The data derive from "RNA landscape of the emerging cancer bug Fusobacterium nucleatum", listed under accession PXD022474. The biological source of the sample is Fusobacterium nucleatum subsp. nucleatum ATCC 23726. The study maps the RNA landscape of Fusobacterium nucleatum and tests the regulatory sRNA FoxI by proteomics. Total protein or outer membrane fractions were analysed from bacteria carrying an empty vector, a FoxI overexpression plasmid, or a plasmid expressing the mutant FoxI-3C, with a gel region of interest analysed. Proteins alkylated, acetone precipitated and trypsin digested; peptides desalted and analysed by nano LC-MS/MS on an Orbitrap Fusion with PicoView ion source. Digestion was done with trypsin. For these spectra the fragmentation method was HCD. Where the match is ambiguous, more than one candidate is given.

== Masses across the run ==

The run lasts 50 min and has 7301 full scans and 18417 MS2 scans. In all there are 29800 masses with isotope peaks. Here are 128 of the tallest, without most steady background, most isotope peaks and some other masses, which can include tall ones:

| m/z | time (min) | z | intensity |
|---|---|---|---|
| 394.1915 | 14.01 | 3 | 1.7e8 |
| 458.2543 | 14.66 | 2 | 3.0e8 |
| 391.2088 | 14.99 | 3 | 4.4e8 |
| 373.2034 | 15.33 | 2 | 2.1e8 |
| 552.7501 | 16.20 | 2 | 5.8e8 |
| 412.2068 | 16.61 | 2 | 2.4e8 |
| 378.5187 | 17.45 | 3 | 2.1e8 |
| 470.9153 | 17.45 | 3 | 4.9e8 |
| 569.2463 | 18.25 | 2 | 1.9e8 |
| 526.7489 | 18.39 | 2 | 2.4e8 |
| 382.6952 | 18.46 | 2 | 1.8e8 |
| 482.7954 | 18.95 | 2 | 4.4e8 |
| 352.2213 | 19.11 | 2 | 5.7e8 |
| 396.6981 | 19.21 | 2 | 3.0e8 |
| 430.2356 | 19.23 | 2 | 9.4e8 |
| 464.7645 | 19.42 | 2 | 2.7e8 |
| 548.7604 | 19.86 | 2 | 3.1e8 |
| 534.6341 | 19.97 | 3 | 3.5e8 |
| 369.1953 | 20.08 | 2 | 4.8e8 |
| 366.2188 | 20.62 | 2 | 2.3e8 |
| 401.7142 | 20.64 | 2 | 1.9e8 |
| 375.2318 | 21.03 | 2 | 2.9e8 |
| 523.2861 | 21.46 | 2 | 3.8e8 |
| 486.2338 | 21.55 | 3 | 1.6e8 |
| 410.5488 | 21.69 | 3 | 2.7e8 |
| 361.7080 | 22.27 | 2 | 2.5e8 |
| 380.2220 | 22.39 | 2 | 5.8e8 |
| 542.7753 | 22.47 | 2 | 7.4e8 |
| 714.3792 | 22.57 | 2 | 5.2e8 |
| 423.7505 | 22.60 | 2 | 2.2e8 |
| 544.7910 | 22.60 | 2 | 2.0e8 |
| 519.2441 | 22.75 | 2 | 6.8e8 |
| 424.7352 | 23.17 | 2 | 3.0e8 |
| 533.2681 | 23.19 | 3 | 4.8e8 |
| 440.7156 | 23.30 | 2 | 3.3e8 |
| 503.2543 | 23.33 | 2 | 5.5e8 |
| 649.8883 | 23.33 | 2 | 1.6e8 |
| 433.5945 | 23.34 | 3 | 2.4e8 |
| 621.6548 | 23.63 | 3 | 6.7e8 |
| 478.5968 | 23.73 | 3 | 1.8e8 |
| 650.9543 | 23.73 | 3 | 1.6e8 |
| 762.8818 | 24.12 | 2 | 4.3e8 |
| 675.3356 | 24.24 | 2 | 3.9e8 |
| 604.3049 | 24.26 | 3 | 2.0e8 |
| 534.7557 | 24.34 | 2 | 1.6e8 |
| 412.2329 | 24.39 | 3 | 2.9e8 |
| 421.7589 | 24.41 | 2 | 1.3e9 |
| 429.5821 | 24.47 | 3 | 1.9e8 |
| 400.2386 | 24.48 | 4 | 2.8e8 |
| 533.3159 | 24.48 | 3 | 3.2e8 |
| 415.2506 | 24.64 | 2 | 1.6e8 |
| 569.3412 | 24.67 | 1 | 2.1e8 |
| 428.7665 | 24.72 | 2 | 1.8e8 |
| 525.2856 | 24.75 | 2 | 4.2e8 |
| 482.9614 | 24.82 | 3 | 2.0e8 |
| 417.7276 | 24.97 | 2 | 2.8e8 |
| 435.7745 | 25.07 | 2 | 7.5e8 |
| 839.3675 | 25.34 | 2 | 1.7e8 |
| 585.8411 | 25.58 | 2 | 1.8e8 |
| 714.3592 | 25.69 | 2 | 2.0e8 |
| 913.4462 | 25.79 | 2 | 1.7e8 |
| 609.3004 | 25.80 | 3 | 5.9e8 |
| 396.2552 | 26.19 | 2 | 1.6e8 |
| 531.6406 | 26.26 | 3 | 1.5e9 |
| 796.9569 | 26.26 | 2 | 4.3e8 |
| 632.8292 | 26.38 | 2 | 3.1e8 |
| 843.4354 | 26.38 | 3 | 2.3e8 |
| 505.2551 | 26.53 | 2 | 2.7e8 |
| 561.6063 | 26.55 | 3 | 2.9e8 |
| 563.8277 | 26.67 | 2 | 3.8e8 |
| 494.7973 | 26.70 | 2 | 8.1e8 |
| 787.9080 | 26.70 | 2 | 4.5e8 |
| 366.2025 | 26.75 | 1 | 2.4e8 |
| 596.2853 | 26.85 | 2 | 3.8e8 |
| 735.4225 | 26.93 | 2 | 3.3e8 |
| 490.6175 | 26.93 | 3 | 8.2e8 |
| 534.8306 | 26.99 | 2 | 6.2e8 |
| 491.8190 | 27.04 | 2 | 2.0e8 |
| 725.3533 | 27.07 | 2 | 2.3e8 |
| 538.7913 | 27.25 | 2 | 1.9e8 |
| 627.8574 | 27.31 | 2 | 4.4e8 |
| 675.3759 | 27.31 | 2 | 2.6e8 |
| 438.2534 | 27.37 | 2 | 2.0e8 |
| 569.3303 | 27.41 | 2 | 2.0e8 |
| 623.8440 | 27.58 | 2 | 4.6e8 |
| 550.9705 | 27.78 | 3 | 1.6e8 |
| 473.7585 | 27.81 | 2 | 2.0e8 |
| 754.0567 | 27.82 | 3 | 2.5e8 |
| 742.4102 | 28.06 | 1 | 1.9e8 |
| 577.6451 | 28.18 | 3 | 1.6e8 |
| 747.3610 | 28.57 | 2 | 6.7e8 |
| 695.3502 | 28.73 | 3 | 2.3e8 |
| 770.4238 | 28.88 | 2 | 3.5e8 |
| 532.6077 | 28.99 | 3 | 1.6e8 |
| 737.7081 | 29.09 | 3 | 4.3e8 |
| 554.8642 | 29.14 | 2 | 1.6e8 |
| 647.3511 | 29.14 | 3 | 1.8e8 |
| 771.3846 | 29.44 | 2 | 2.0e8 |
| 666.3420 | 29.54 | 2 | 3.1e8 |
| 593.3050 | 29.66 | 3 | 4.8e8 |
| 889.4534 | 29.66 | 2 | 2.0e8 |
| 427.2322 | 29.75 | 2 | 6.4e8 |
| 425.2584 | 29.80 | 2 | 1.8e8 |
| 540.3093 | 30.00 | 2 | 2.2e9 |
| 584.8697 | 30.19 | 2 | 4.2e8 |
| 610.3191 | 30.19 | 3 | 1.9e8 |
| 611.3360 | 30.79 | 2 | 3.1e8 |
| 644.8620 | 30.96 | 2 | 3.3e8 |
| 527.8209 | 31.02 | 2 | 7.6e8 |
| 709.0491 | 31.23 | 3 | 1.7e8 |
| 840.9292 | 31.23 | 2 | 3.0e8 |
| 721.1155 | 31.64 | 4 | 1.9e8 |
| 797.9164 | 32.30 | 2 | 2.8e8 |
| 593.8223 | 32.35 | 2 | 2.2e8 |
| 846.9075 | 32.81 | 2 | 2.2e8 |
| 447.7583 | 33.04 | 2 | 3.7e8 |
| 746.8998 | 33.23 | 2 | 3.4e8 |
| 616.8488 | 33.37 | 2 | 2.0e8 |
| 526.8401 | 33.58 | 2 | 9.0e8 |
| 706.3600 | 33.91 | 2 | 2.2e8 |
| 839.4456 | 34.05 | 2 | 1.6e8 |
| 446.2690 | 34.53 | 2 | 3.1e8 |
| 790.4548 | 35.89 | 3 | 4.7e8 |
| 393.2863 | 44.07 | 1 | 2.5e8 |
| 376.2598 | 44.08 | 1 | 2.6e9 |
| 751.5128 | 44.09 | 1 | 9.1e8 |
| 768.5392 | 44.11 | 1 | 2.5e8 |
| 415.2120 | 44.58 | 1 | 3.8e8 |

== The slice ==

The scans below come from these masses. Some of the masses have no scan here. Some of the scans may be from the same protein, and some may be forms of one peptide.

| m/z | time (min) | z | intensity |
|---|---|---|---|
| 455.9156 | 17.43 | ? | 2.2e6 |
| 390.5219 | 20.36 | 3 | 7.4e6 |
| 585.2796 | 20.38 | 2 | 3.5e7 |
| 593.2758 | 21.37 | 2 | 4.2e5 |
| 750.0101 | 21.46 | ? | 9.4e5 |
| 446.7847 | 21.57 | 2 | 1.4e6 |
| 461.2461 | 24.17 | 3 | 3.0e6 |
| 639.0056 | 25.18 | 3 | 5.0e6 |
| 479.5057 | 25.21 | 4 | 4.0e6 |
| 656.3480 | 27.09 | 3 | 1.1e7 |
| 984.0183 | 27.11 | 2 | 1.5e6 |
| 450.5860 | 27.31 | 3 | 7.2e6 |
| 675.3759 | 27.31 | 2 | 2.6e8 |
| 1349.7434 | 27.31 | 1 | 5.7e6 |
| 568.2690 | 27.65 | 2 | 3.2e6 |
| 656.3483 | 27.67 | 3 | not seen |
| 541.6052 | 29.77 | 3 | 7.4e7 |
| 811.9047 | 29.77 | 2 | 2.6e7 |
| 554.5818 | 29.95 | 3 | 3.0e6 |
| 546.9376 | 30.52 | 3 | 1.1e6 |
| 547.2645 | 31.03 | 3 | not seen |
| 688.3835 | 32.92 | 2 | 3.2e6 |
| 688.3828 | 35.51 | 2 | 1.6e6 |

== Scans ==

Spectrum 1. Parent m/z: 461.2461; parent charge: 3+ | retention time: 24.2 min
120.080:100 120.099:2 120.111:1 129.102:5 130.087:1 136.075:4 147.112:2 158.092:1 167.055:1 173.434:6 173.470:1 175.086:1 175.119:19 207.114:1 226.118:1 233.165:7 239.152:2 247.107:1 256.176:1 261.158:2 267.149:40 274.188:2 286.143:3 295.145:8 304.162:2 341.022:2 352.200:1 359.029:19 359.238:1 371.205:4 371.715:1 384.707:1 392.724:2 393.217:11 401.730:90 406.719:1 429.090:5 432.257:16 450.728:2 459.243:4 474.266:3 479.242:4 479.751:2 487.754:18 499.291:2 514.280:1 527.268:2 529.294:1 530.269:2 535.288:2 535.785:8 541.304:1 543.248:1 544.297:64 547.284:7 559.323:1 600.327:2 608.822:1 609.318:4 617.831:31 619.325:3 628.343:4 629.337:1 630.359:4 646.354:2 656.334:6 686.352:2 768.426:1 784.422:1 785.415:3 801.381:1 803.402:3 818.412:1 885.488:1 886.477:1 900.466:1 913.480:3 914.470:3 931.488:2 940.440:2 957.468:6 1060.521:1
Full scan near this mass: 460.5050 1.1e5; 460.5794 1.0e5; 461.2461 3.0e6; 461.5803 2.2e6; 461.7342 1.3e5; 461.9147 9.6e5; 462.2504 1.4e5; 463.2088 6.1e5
Peak identities:
120.080: imm. F
401.730: y_6²⁺
544.297: y_9²⁺
267.149: a_2
617.831: y_10²⁺
175.119: y_1
487.754: y_8²⁺
432.257: y_3
393.217: y_6-NH3²⁺
295.145: b_2
535.785: y_9-NH3²⁺
233.165: int FI-CO
547.284: y_4
957.468: y_8-NH3
479.242: y_8-NH3²⁺
371.205: int DVR
459.243: y_7²⁺
609.318: y_10-NH3²⁺
535.288: y_9-H2O²⁺
392.724: y_6-H2O²⁺
686.352: y_5-NH3
450.728: y_7-NH3²⁺
304.162: y_2
261.158: int FI
818.412: b_7-NH3
608.822: y_10-H2O²⁺
158.092: y_1-NH3
352.200: y_5²⁺
256.176: int VR
Interpretation: FFIGDVRDKER
Match confidence: almost certain, 99%

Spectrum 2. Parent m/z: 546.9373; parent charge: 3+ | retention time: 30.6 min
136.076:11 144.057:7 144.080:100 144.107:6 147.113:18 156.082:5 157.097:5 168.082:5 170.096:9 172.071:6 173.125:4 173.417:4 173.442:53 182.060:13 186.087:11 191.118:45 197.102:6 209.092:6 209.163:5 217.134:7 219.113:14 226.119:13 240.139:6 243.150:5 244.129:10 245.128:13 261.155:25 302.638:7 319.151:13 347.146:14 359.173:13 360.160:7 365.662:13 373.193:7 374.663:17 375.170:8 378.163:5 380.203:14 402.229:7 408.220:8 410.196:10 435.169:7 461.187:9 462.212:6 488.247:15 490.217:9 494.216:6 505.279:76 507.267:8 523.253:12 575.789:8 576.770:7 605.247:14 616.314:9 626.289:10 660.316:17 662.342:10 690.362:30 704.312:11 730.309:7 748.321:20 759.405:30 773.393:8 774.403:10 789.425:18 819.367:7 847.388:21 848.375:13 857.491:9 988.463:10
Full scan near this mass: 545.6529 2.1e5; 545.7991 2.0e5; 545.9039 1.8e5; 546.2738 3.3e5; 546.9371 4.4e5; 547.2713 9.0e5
Peak identities:
191.118: a_2
147.113: y_1
660.316: y_6
219.113: b_2
523.253: y_5
136.076: imm. Y
616.314: y_11-H2O²⁺
773.393: y_7
575.789: y_10²⁺
Interpretation: AFNGVDYVIHAAAM[Dioxidation]K
Match confidence: less likely, 35%

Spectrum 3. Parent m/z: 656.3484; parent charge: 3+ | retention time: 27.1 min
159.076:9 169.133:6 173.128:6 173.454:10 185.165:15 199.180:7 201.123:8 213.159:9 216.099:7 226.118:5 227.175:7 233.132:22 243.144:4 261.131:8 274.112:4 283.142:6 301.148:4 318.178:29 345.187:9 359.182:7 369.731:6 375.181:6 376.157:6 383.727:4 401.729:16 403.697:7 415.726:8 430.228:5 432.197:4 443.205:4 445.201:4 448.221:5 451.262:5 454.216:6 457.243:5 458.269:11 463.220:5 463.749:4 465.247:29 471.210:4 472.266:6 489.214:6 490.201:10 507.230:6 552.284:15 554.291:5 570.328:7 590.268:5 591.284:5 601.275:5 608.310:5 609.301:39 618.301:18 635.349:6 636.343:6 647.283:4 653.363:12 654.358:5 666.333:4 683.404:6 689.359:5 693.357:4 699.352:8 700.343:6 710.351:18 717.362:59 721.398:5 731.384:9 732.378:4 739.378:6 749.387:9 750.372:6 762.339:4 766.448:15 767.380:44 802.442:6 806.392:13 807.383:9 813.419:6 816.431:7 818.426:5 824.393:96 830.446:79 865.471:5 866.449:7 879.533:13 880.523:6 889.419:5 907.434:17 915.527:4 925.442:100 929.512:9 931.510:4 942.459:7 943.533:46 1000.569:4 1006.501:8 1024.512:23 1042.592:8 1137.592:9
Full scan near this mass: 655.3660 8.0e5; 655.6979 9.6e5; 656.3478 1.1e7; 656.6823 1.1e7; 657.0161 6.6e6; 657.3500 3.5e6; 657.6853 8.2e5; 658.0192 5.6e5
Peak identities:
925.442: y_10
824.393: y_9
830.446: b_7
717.362: b_6
943.533: b_8
767.380: y_8
609.301: y_6
465.247: y_4
318.178: y_3
1024.512: y_11
233.132: a_2
618.301: b_5
710.351: y_7
907.434: y_10-H2O
766.448: b_7-CH4SO
185.165: int VI-CO
552.284: y_5
806.392: y_9-H2O
879.533: b_8-CH4SO
653.363: b_6-CH4SO
490.201: b_4
159.076: int TG
213.159: int VI
1137.592: y_12
699.352: b_6-H2O
1006.501: y_11-H2O
415.726: b_7²⁺
201.123: int VT
1042.592: b_9
261.131: b_2
199.180: int IL-CO
359.182: b_6²⁺
816.431: b_16-H2O²⁺
227.175: int IL
403.697: y_9-H2O²⁺
216.099: int TGG
813.419: b_7-NH3
700.343: b_6-NH3
376.157: b_3
472.266: b_8²⁺
454.216: y_10-H2O²⁺
173.128: int VT-CO
375.181: y_8-H2O²⁺
601.275: b_5-NH3
457.243: int DNKV
591.284: y_6-H2O
463.220: y_10²⁺
448.221: y_4-NH3
243.144: y_2-H2O
301.148: y_3-NH3
463.749: b_8-NH3²⁺
Interpretation: M[Oxidation]LDNKVILVTGGTGSFGNK
Match confidence: almost certain, 99%

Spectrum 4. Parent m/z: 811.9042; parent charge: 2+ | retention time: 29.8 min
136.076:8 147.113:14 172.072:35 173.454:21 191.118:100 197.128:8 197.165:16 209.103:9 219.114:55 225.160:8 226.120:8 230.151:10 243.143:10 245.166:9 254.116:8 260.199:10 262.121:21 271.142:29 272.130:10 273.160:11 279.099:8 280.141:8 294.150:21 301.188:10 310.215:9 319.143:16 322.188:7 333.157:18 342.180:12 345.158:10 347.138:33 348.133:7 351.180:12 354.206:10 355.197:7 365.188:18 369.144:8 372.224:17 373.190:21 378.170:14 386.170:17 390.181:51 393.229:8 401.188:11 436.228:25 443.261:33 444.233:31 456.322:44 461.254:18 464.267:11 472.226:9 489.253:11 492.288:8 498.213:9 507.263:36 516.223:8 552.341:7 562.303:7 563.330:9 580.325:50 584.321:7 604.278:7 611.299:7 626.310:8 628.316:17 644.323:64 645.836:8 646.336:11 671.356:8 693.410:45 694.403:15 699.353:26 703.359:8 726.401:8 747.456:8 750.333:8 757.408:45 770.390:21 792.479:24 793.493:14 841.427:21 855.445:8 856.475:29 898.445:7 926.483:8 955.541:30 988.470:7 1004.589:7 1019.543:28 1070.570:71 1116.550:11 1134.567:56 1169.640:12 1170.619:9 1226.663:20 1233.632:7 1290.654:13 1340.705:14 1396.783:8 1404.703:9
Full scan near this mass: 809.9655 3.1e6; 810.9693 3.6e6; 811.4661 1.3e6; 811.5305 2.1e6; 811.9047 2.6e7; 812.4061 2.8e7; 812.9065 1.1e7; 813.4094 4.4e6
Peak identities:
191.118: a_2
1070.570: y_10-CH4SO
644.323: y_6
1134.567: y_10
219.114: b_2
390.181: b_4
580.325: y_6-CH4SO
757.408: y_7
693.410: y_7-CH4SO
507.263: y_5
443.261: y_5-CH4SO
955.541: y_9-CH4SO
856.475: y_8
271.142: int NGV
1019.543: y_9
436.228: y_4
792.479: y_8-CH4SO
294.150: y_2
1226.663: y_12-CH4SO
365.188: y_3
461.254: a_5
333.157: b_3
386.170: int NGVD
372.224: y_4-CH4SO
319.143: int FNG
147.113: y_1
1340.705: y_13-CH4SO
378.170: int VDY
1290.654: y_12
351.180: int HAAA
1169.640: y_11-CH4SO
646.336: y_12²⁺+i
1116.550: b_10
489.253: b_5
230.151: y_2-CH4SO
301.188: y_3-CH4SO
1404.703: y_13
472.226: b_5-NH3
393.229: int IHAA
280.141: int HAA
136.076: imm. Y
645.836: y_12²⁺
322.188: int IHA
604.278: b_6
1233.632: y_11
Interpretation: AFNGVDYVIHAAAM[Oxidation]K
Match confidence: almost certain, 99%

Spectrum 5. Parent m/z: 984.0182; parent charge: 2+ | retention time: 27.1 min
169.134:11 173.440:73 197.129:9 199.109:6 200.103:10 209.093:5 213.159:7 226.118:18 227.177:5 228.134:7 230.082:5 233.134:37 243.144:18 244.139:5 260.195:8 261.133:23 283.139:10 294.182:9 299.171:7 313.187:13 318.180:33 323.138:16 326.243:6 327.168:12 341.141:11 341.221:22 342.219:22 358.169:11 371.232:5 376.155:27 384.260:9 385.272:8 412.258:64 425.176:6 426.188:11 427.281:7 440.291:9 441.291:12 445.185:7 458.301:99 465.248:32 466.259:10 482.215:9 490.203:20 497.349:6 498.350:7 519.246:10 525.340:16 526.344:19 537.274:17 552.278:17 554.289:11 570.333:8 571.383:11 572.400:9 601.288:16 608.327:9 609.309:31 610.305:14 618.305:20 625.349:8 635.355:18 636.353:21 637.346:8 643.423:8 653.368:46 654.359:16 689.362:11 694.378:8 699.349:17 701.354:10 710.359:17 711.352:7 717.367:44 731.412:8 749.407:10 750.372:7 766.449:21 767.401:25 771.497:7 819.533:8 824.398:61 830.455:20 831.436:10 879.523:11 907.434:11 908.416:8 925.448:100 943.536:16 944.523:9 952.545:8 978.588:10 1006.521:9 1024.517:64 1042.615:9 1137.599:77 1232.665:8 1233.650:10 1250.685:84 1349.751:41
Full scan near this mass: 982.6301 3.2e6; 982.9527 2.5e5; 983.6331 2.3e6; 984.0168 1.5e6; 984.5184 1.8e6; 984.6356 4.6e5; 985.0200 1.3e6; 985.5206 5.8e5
Same neutral mass as scan 3, in a different charge state and at about the same time. Shared peaks include that scan's y_4, y_5, y_6, y_7, y_9, y_10, y_11 and y_12.
Peak identities:
925.448: y_10
1250.685: y_13
1137.599: y_12
1024.517: y_11
824.398: y_9
653.368: b_6-CH4SO
717.367: b_6
1349.751: y_14
233.134: a_2
318.180: y_3
465.248: y_4
609.309: y_6
376.155: b_3
261.133: b_2
342.219: int NKV
766.449: b_7-CH4SO
830.455: b_7
490.203: b_4
618.305: b_5
710.359: y_7
552.278: y_5
699.349: b_6-H2O
943.536: b_8
907.434: y_10-H2O
1233.650: y_13-NH3
1006.521: y_11-H2O
1042.615: b_9
197.129: b_2-CH4SO
908.416: y_10-NH3
1232.665: y_13-H2O
371.232: int LVTG
227.177: int IL
Interpretation: M[Oxidation]LDNKVILVTGGTGSFGNK
Match confidence: almost certain, 99%

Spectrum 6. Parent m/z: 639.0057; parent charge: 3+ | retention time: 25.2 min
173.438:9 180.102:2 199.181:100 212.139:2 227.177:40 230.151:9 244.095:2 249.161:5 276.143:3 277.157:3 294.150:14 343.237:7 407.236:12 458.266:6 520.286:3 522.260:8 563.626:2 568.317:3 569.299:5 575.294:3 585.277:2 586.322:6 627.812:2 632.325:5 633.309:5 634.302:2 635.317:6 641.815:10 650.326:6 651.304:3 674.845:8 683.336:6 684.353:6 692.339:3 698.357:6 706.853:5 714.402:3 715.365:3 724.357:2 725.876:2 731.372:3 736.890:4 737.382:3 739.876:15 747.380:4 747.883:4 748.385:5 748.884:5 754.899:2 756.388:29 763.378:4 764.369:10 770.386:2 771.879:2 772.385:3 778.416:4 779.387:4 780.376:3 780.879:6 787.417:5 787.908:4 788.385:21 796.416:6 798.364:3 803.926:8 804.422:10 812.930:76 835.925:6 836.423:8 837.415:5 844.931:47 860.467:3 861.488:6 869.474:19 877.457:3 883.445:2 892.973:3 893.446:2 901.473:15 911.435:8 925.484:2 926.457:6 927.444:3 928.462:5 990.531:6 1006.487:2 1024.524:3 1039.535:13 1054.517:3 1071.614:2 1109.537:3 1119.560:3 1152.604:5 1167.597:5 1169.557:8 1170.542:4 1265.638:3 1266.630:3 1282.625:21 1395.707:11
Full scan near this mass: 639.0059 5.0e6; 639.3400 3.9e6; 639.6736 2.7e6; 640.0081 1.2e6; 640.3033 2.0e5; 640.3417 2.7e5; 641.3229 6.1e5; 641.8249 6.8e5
Peak identities:
199.181: a_2
812.930: y_13-CH4SO²⁺
844.931: y_13²⁺
227.177: b_2
788.385: y_12²⁺
901.473: y_14²⁺
294.150: y_2
407.236: y_3
230.151: y_2-CH4SO
674.845: y_11-CH4SO²⁺
522.260: y_4
836.423: y_13-NH3²⁺
1169.557: y_9
343.237: y_3-CH4SO
835.925: y_13-H2O²⁺
650.326: y_5
458.266: y_4-CH4SO
990.531: b_8
861.488: b_7
586.322: y_5-CH4SO
569.299: b_9²⁺
706.853: y_11²⁺
779.387: y_12-H2O²⁺
778.416: y_6
1054.517: y_8
754.899: b_12²⁺
585.277: y_9²⁺
925.484: y_7
Interpretation: IIIYSRDEFKQDLM[Oxidation]K
Match confidence: almost certain, 99%

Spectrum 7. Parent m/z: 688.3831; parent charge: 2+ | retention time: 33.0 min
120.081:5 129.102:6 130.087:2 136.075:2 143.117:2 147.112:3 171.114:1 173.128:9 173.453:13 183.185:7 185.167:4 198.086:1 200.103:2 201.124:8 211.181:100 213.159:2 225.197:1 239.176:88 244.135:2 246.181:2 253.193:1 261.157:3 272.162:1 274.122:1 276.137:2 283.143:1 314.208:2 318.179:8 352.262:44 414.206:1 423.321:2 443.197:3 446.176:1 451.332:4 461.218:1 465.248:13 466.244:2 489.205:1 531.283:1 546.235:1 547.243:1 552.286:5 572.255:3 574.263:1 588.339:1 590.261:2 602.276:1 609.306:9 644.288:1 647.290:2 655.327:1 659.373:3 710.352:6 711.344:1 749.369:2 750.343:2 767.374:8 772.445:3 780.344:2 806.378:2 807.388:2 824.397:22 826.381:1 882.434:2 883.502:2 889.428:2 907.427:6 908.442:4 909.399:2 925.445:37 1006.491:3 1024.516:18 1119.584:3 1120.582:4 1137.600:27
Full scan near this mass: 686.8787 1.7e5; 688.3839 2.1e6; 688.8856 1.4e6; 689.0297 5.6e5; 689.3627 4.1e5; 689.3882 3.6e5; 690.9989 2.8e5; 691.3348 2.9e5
Compared with scan 5, the neutral mass is about 591.27 Da lighter. Shared peaks include that scan's y_4, y_5, y_6, y_7, y_9, y_10, y_11 and y_12. Shifted by that mass: scan 5's b_8 to 352.262 (b_3 here).
Peak identities:
211.181: a_2
239.176: b_2
352.262: b_3
925.445: y_10
1137.600: y_12
824.397: y_9
1024.516: y_11
465.248: y_4
173.128: int VT-CO
609.306: y_6
767.374: y_8
318.179: y_3
201.124: int VT
129.102: y_1-H2O
907.427: y_10-H2O
710.352: y_7
120.081: imm. F
552.286: y_5
451.332: b_4
1120.582: y_12-NH3
185.167: int LV-CO
261.157: y_2
147.112: y_1
1119.584: y_12-H2O
213.159: int LV
314.208: int LVT
807.388: y_9-H2O+i
806.378: y_9-H2O
130.087: y_1-NH3
749.369: y_8-H2O
750.343: y_8-NH3
Interpretation: [Delta:H(2)C(2)]-VILVTGGTGSFGNK
Match confidence: highly likely, 85%

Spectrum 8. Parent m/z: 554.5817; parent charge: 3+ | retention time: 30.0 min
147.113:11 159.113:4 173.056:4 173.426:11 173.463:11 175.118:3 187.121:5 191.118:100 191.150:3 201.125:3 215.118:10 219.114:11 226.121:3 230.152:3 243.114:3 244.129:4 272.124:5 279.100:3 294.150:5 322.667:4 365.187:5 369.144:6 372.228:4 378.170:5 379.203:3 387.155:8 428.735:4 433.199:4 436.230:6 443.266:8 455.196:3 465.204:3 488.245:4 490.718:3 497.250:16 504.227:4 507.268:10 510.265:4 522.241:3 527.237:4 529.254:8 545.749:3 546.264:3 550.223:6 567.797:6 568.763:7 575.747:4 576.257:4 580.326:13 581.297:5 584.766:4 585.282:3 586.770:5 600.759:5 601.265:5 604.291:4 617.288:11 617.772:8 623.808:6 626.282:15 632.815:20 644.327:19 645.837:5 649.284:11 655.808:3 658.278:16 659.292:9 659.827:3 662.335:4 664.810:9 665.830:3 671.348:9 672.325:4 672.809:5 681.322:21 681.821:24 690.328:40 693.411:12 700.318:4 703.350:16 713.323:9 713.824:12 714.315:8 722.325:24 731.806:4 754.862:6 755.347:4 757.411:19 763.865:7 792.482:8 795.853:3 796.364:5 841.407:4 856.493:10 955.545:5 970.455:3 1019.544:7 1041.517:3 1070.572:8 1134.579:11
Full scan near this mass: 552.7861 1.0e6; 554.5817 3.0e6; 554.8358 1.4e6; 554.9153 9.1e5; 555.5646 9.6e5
Peak identities:
191.118: a_2
722.325: y_13²⁺
644.327: y_6
757.411: y_7
580.326: y_6-CH4SO
713.824: y_13-H2O²⁺+i
693.411: y_7-CH4SO
219.114: b_2
649.284: b_12²⁺
147.113: y_1
1134.579: y_10
507.268: y_5
856.493: y_8
713.323: y_13-H2O²⁺
1070.572: y_10-CH4SO
443.266: y_5-CH4SO
792.482: y_8-CH4SO
1019.544: y_9
567.797: y_10²⁺
436.230: y_4
294.150: y_2
645.837: y_12²⁺
378.170: int VDY
272.124: int GVD
955.545: y_9-CH4SO
365.187: y_3
372.228: y_4-CH4SO
510.265: y_9²⁺
322.667: y_6²⁺
428.735: y_8²⁺
795.853: y_14²⁺
379.203: y_7²⁺
230.152: y_2-CH4SO
Interpretation: AFDGVDYVIHAAAM[Oxidation]K with a calcium ion in place of two protons (+37.947 Da) (unlocalised)
Match confidence: highly likely, 90%

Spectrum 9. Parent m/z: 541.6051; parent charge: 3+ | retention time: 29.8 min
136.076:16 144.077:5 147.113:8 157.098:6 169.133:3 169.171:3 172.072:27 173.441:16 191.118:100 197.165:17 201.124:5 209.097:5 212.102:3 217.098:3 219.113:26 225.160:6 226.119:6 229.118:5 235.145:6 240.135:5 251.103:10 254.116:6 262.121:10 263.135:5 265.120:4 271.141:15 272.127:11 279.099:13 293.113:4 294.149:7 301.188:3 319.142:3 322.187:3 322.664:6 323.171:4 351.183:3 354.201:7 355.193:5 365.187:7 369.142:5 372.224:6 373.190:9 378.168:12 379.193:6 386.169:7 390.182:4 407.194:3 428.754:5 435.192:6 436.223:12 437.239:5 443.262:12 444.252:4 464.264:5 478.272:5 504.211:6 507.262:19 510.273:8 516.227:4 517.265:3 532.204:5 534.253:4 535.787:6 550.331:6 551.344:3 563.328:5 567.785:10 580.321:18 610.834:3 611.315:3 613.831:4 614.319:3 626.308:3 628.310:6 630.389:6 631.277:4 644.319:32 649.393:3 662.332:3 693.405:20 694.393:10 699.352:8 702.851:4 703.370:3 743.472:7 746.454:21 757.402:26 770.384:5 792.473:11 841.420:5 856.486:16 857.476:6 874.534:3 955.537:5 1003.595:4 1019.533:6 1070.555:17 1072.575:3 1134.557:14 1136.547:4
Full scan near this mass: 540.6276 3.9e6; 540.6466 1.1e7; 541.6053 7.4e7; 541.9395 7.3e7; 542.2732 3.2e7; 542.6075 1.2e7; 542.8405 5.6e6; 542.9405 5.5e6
The same neutral mass as scan 4, at another charge and at about the same time. The peaks in common include scan 4's y_3, y_4, y_5, y_6, y_7, y_8, y_9 and y_10.
Peak identities:
191.118: a_2
644.319: y_6
757.402: y_7
219.113: b_2
693.405: y_7-CH4SO
507.262: y_5
580.321: y_6-CH4SO
136.076: imm. Y
856.486: y_8
271.141: int NGV
1134.557: y_10
443.262: y_5-CH4SO
378.168: int VDY
436.223: y_4
792.473: y_8-CH4SO
567.785: y_10²⁺
147.113: y_1
510.273: y_9²⁺
294.149: y_2
386.169: int NGVD
365.187: y_3
322.664: y_6²⁺
372.224: y_4-CH4SO
1019.533: y_9
535.787: y_10-CH4SO²⁺
435.192: int GVDY
955.537: y_9-CH4SO
478.272: y_9-CH4SO²⁺
702.851: y_13²⁺
390.182: b_4
319.142: int FNG
301.188: y_3-CH4SO
322.187: int IHA
Interpretation: AFNGVDYVIHAAAM[Oxidation]K
Match confidence: almost certain, 99%

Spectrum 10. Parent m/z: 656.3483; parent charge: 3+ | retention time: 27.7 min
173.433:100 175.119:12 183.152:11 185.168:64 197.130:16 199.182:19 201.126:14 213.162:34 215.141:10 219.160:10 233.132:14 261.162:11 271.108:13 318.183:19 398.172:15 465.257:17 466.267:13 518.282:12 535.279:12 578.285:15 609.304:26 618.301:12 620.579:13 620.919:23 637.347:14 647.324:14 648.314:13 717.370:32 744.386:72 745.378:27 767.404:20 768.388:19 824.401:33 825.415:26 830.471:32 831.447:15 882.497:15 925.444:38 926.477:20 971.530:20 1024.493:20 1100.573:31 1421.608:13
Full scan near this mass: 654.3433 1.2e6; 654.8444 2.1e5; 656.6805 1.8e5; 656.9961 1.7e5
The same precursor as scan 3. Shared peaks include scan 3's b_5, b_6, y_3, y_4, y_6, y_9, y_10 and y_11.
Peak identities:
925.444: y_10
824.401: y_9
717.370: b_6
830.471: b_7
609.304: y_6
1024.493: y_11
318.183: y_3
465.257: y_4
197.130: b_2-CH4SO
233.132: a_2
618.301: b_5
261.162: y_2
Interpretation: M[Oxidation]LDNKVILVTGGTGSFGNK
Match confidence: highly likely, 90%

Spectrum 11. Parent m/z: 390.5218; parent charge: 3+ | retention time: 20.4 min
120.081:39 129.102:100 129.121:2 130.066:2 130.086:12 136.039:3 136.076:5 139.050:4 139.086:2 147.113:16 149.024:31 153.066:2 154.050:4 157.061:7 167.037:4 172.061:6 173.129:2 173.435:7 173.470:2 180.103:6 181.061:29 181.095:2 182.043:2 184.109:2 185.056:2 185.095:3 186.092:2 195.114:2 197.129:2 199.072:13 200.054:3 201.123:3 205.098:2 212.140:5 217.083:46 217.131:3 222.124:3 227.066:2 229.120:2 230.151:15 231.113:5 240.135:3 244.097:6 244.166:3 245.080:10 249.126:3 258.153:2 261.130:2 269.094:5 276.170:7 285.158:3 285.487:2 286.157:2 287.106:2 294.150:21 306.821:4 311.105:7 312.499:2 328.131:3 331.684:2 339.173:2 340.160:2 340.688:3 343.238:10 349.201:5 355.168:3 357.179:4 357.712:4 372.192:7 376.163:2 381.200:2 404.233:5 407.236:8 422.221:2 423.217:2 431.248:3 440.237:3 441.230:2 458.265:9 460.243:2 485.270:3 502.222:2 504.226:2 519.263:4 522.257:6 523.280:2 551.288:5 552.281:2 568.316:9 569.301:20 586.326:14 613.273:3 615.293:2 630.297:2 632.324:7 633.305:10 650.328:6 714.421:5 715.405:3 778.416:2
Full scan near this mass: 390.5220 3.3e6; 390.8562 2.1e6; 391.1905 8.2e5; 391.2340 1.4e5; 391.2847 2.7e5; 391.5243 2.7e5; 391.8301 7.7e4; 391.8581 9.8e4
Compared with scan 6, the neutral mass is about 745.45 Da lighter. The peaks in common include scan 6's y_2, y_3, y_4, y_5 and y_6. Moved by the same mass: that scan's b_8 to 245.080 (b_2 here).
Peak identities:
129.102: y_1-H2O
217.083: a_2
120.081: imm. F
294.150: y_2
147.113: y_1
230.151: y_2-CH4SO
586.326: y_5-CH4SO
130.086: y_1-NH3
633.305: y_5-NH3
343.238: y_3-CH4SO
245.080: b_2
458.265: y_4-CH4SO
407.236: y_3
372.192: int KQD
632.324: y_5-H2O
650.328: y_5
522.257: y_4
714.421: y_6-CH4SO
404.233: int FKQ
357.179: int QDL
519.263: y_8-NH3²⁺
381.200: y_6-NH3²⁺
502.222: b_4-H2O
630.297: b_5-H2O
778.416: y_6
227.066: b_2-H2O
Interpretation: DEFKQDLM[Oxidation]K
Match confidence: almost certain, 99%

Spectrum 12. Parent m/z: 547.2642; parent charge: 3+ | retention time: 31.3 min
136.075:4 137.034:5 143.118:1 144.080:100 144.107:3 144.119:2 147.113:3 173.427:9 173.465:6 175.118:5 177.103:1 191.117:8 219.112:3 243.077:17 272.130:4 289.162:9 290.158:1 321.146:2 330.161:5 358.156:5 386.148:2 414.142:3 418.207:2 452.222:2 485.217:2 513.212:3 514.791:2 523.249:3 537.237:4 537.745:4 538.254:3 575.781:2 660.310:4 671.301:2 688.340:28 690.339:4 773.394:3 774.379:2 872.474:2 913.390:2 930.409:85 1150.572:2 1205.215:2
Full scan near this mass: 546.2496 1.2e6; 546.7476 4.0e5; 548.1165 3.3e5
Peak identities:
191.117: a_2
660.310: y_6
136.075: imm. Y
523.249: y_5
147.113: y_1
773.394: y_7
219.112: b_2
452.222: y_4
575.781: y_10²⁺
872.474: y_8
1150.572: y_10
Interpretation: AFDGVDYVIHAAAM[Dioxidation]K
Match confidence: about even, 40%

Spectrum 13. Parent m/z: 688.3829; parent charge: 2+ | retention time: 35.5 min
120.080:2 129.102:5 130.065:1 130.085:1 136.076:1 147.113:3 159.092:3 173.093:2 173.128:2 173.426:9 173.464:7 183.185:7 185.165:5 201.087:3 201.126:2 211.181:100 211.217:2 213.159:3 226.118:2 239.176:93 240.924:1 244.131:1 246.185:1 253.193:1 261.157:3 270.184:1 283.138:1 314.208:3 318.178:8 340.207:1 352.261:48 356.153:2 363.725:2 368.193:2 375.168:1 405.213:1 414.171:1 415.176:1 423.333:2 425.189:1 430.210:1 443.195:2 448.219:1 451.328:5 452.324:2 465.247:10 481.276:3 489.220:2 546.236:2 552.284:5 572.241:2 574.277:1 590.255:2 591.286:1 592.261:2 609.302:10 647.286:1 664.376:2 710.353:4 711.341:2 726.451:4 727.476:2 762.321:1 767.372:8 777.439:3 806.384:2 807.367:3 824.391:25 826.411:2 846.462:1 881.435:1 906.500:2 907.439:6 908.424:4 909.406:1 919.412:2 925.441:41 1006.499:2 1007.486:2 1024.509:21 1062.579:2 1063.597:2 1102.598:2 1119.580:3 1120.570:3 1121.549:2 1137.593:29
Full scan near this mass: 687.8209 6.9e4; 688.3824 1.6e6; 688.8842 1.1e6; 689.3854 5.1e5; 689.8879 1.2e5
Same precursor as scan 7, but 3 min later. Shared peaks include that scan's y_5, y_6, y_7, y_8, y_9, y_10, y_11 and y_12.
Peak identities:
211.181: a_2
239.176: b_2
352.261: b_3
925.441: y_10
1137.593: y_12
824.391: y_9
1024.509: y_11
609.302: y_6
465.247: y_4
767.372: y_8
318.178: y_3
552.284: y_5
451.328: b_4
185.165: int LV-CO
129.102: y_1-H2O
710.353: y_7
314.208: int LVT
1120.570: y_12-NH3
1119.580: y_12-H2O
213.159: int LV
147.113: y_1
807.367: y_9-NH3
261.157: y_2
423.333: a_4
201.126: int VT
120.080: imm. F
1006.499: y_11-H2O
1007.486: y_11-NH3
806.384: y_9-H2O
173.128: int VT-CO
130.085: y_1-NH3
448.219: y_4-NH3
244.131: y_2-NH3
591.286: y_6-H2O
Interpretation: [Delta:H(2)C(2)]-VILVTGGTGSFGNK
Match confidence: highly likely, 85%

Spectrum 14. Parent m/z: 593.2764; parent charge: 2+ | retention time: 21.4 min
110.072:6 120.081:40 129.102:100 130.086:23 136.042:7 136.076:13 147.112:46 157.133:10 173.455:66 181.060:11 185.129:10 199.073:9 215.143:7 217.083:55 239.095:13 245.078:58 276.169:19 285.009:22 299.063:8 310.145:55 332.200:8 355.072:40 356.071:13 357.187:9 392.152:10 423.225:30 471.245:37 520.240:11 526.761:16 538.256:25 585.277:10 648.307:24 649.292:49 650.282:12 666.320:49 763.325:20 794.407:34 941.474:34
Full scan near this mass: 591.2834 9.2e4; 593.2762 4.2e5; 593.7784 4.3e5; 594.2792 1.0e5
Relative to scan 11, this peptide measures about 15.99 Da heavier. The peaks in common include that scan's b_2 and y_1. Shifted by that mass: scan 11's y_2 to 310.145, y_3 to 423.225, y_4 to 538.256, y_5 to 666.320, y_6 to 794.407.
Peak identities:
129.102: y_1-H2O
245.078: b_2
217.083: a_2
310.145: y_2
666.320: y_5
649.292: y_5-NH3
147.112: y_1
120.081: imm. F
471.245: y_7²⁺
941.474: y_7
794.407: y_6
423.225: y_3
538.256: y_4
648.307: b_5
130.086: y_1-NH3
763.325: b_6
276.169: int FK
526.761: y_8-H2O²⁺
520.240: b_4
392.152: b_3
Interpretation: DEFKQDLM[Dioxidation]K
Match confidence: highly likely, 90%

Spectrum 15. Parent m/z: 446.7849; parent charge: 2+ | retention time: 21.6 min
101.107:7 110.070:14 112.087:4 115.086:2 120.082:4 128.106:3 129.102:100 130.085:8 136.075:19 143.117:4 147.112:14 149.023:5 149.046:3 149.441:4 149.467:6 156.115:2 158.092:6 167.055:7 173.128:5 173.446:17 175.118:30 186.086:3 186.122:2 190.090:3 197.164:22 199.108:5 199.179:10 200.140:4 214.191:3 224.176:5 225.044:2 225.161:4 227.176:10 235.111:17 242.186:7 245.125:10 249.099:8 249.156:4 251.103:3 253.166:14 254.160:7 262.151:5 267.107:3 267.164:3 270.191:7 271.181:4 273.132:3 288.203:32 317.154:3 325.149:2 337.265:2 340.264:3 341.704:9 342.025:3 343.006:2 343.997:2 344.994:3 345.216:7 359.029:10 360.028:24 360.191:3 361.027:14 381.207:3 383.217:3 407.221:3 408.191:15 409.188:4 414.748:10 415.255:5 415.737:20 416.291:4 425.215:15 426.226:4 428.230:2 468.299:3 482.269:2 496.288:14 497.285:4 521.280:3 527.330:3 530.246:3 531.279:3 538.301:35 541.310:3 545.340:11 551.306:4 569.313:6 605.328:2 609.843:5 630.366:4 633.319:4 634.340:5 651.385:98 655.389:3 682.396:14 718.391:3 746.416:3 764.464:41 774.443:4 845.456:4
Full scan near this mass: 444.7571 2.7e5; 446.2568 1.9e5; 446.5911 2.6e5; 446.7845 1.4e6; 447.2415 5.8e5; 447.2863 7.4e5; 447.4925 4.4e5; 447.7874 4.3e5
Peak identities:
651.385: y_5
764.464: y_6
538.301: y_4
175.118: y_1
136.075: imm. Y
425.215: y_3
408.191: y_3-NH3
245.125: y_2-NH3
242.186: b_2
101.107: a_1
158.092: y_1-NH3
224.176: b_2-H2O
262.151: y_2
225.161: b_2-NH3
112.087: imm. R-NH3
214.191: a_2
521.280: y_4-NH3
337.265: b_3-H2O
Interpretation: KIIIYSR
Match confidence: almost certain, 99%

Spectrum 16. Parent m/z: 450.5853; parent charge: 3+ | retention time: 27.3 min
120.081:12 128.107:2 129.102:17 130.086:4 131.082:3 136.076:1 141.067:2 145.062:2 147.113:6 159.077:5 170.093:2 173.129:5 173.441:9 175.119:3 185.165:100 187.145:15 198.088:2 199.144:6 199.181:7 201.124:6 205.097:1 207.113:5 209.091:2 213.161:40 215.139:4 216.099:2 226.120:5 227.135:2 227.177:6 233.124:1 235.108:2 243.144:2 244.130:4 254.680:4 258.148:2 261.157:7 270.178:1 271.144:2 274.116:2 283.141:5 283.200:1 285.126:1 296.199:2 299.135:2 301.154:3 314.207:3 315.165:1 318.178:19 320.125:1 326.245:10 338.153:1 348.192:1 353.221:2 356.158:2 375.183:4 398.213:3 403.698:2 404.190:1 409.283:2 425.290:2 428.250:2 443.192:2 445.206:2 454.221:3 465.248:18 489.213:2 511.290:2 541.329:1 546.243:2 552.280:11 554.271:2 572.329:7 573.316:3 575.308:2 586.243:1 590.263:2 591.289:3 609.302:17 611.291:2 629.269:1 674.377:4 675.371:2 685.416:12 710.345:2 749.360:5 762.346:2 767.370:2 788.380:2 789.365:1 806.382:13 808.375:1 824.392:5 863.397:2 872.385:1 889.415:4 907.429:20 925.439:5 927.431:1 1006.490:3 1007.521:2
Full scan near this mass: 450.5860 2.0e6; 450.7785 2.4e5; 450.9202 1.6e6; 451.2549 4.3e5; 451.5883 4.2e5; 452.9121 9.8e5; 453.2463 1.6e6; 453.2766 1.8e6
Relative to scan 13, the neutral mass is about 26.02 Da lighter. The peaks in common include scan 13's y_3, y_4, y_5, y_6, y_7, y_8, y_9 and y_10. Shifted by that mass: scan 13's b_2 to 213.161, b_3 to 326.245.
Peak identities:
185.165: a_2
213.161: b_2
907.429: y_10-H2O
318.178: y_3
465.248: y_4
609.302: y_6
129.102: y_1-H2O
806.382: y_9-H2O
120.081: imm. F
552.280: y_5
326.245: b_3
261.157: y_2
199.181: int IL-CO
227.177: int IL
147.113: y_1
201.124: int VT
159.077: int TG
925.439: y_10
824.392: y_9
749.360: y_8-H2O
207.113: int SF-CO
173.129: int VT-CO
375.183: y_8-H2O²⁺
244.130: y_2-NH3
130.086: y_1-NH3
131.082: y_2²⁺
454.221: y_10-H2O²⁺
314.207: int LVT
301.154: y_3-NH3
591.289: y_6-H2O
1006.490: y_11-H2O
710.345: y_7
403.698: y_9-H2O²⁺
216.099: int TGG
296.199: int LVT-H2O
767.370: y_8
145.062: int GS
235.108: int SF
258.148: int VTG
198.088: int TGG-H2O
141.067: int TG-H2O
205.097: int FG
404.190: y_9-NH3²⁺
315.165: int VTGG
233.124: y_4²⁺
Interpretation: VILVTGGTGSFGNK
Match confidence: almost certain, 99%

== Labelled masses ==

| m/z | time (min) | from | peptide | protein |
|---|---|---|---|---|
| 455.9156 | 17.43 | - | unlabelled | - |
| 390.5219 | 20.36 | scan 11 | DEFKQDLM[Oxidation]K | pseB |
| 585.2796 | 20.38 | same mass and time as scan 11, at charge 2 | DEFKQDLM[Oxidation]K | pseB |
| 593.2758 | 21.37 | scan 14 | DEFKQDLM[Dioxidation]K | pseB |
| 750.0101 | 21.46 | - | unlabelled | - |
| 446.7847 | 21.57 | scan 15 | KIIIYSR | pseB |
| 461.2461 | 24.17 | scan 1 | FFIGDVRDKER | pseB |
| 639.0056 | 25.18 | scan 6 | IIIYSRDEFKQDLM[Oxidation]K | pseB |
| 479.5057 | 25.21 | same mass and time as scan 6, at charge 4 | IIIYSRDEFKQDLM[Oxidation]K | pseB |
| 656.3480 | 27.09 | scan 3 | M[Oxidation]LDNKVILVTGGTGSFGNK | pseB |
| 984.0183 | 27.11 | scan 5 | M[Oxidation]LDNKVILVTGGTGSFGNK | pseB |
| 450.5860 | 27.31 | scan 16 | VILVTGGTGSFGNK | pseB |
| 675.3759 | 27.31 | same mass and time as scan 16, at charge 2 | VILVTGGTGSFGNK | pseB |
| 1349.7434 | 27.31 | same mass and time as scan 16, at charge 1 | VILVTGGTGSFGNK | pseB |
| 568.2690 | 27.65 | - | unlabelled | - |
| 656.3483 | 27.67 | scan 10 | M[Oxidation]LDNKVILVTGGTGSFGNK | pseB |
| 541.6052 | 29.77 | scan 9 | AFNGVDYVIHAAAM[Oxidation]K | pseB |
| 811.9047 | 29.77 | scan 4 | AFNGVDYVIHAAAM[Oxidation]K | pseB |
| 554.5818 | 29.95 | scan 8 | AFDGVDYVIHAAAM[Oxidation]K + a calcium ion in place of two protons (+37.947 Da) (site open) | pseB (or a close relative) |
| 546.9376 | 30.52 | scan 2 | AFNGVDYVIHAAAM[Dioxidation]K (only a guess) | pseB, if the peptide is right |
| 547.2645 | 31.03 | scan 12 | AFDGVDYVIHAAAM[Dioxidation]K (only a guess) | pseB (or a close relative), if the peptide is right |
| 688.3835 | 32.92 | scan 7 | [Delta:H(2)C(2)]-VILVTGGTGSFGNK | pseB |
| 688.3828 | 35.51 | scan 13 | [Delta:H(2)C(2)]-VILVTGGTGSFGNK | pseB |

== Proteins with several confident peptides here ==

- Scans 1, 3, 4, 5, 6, 7, 8, 9, 10, 11, 13, 14, 15 and 16: 8 peptides of UDP-N-acetylglucosamine 4,6-dehydratase (pseB, D5RFG3). These scans cover residues 1-19, 32-47, 64-74 and 78-92 of its 336 residues. 1 of the peptides could also come from a close relative. Scans 2 and 12 may belong here too.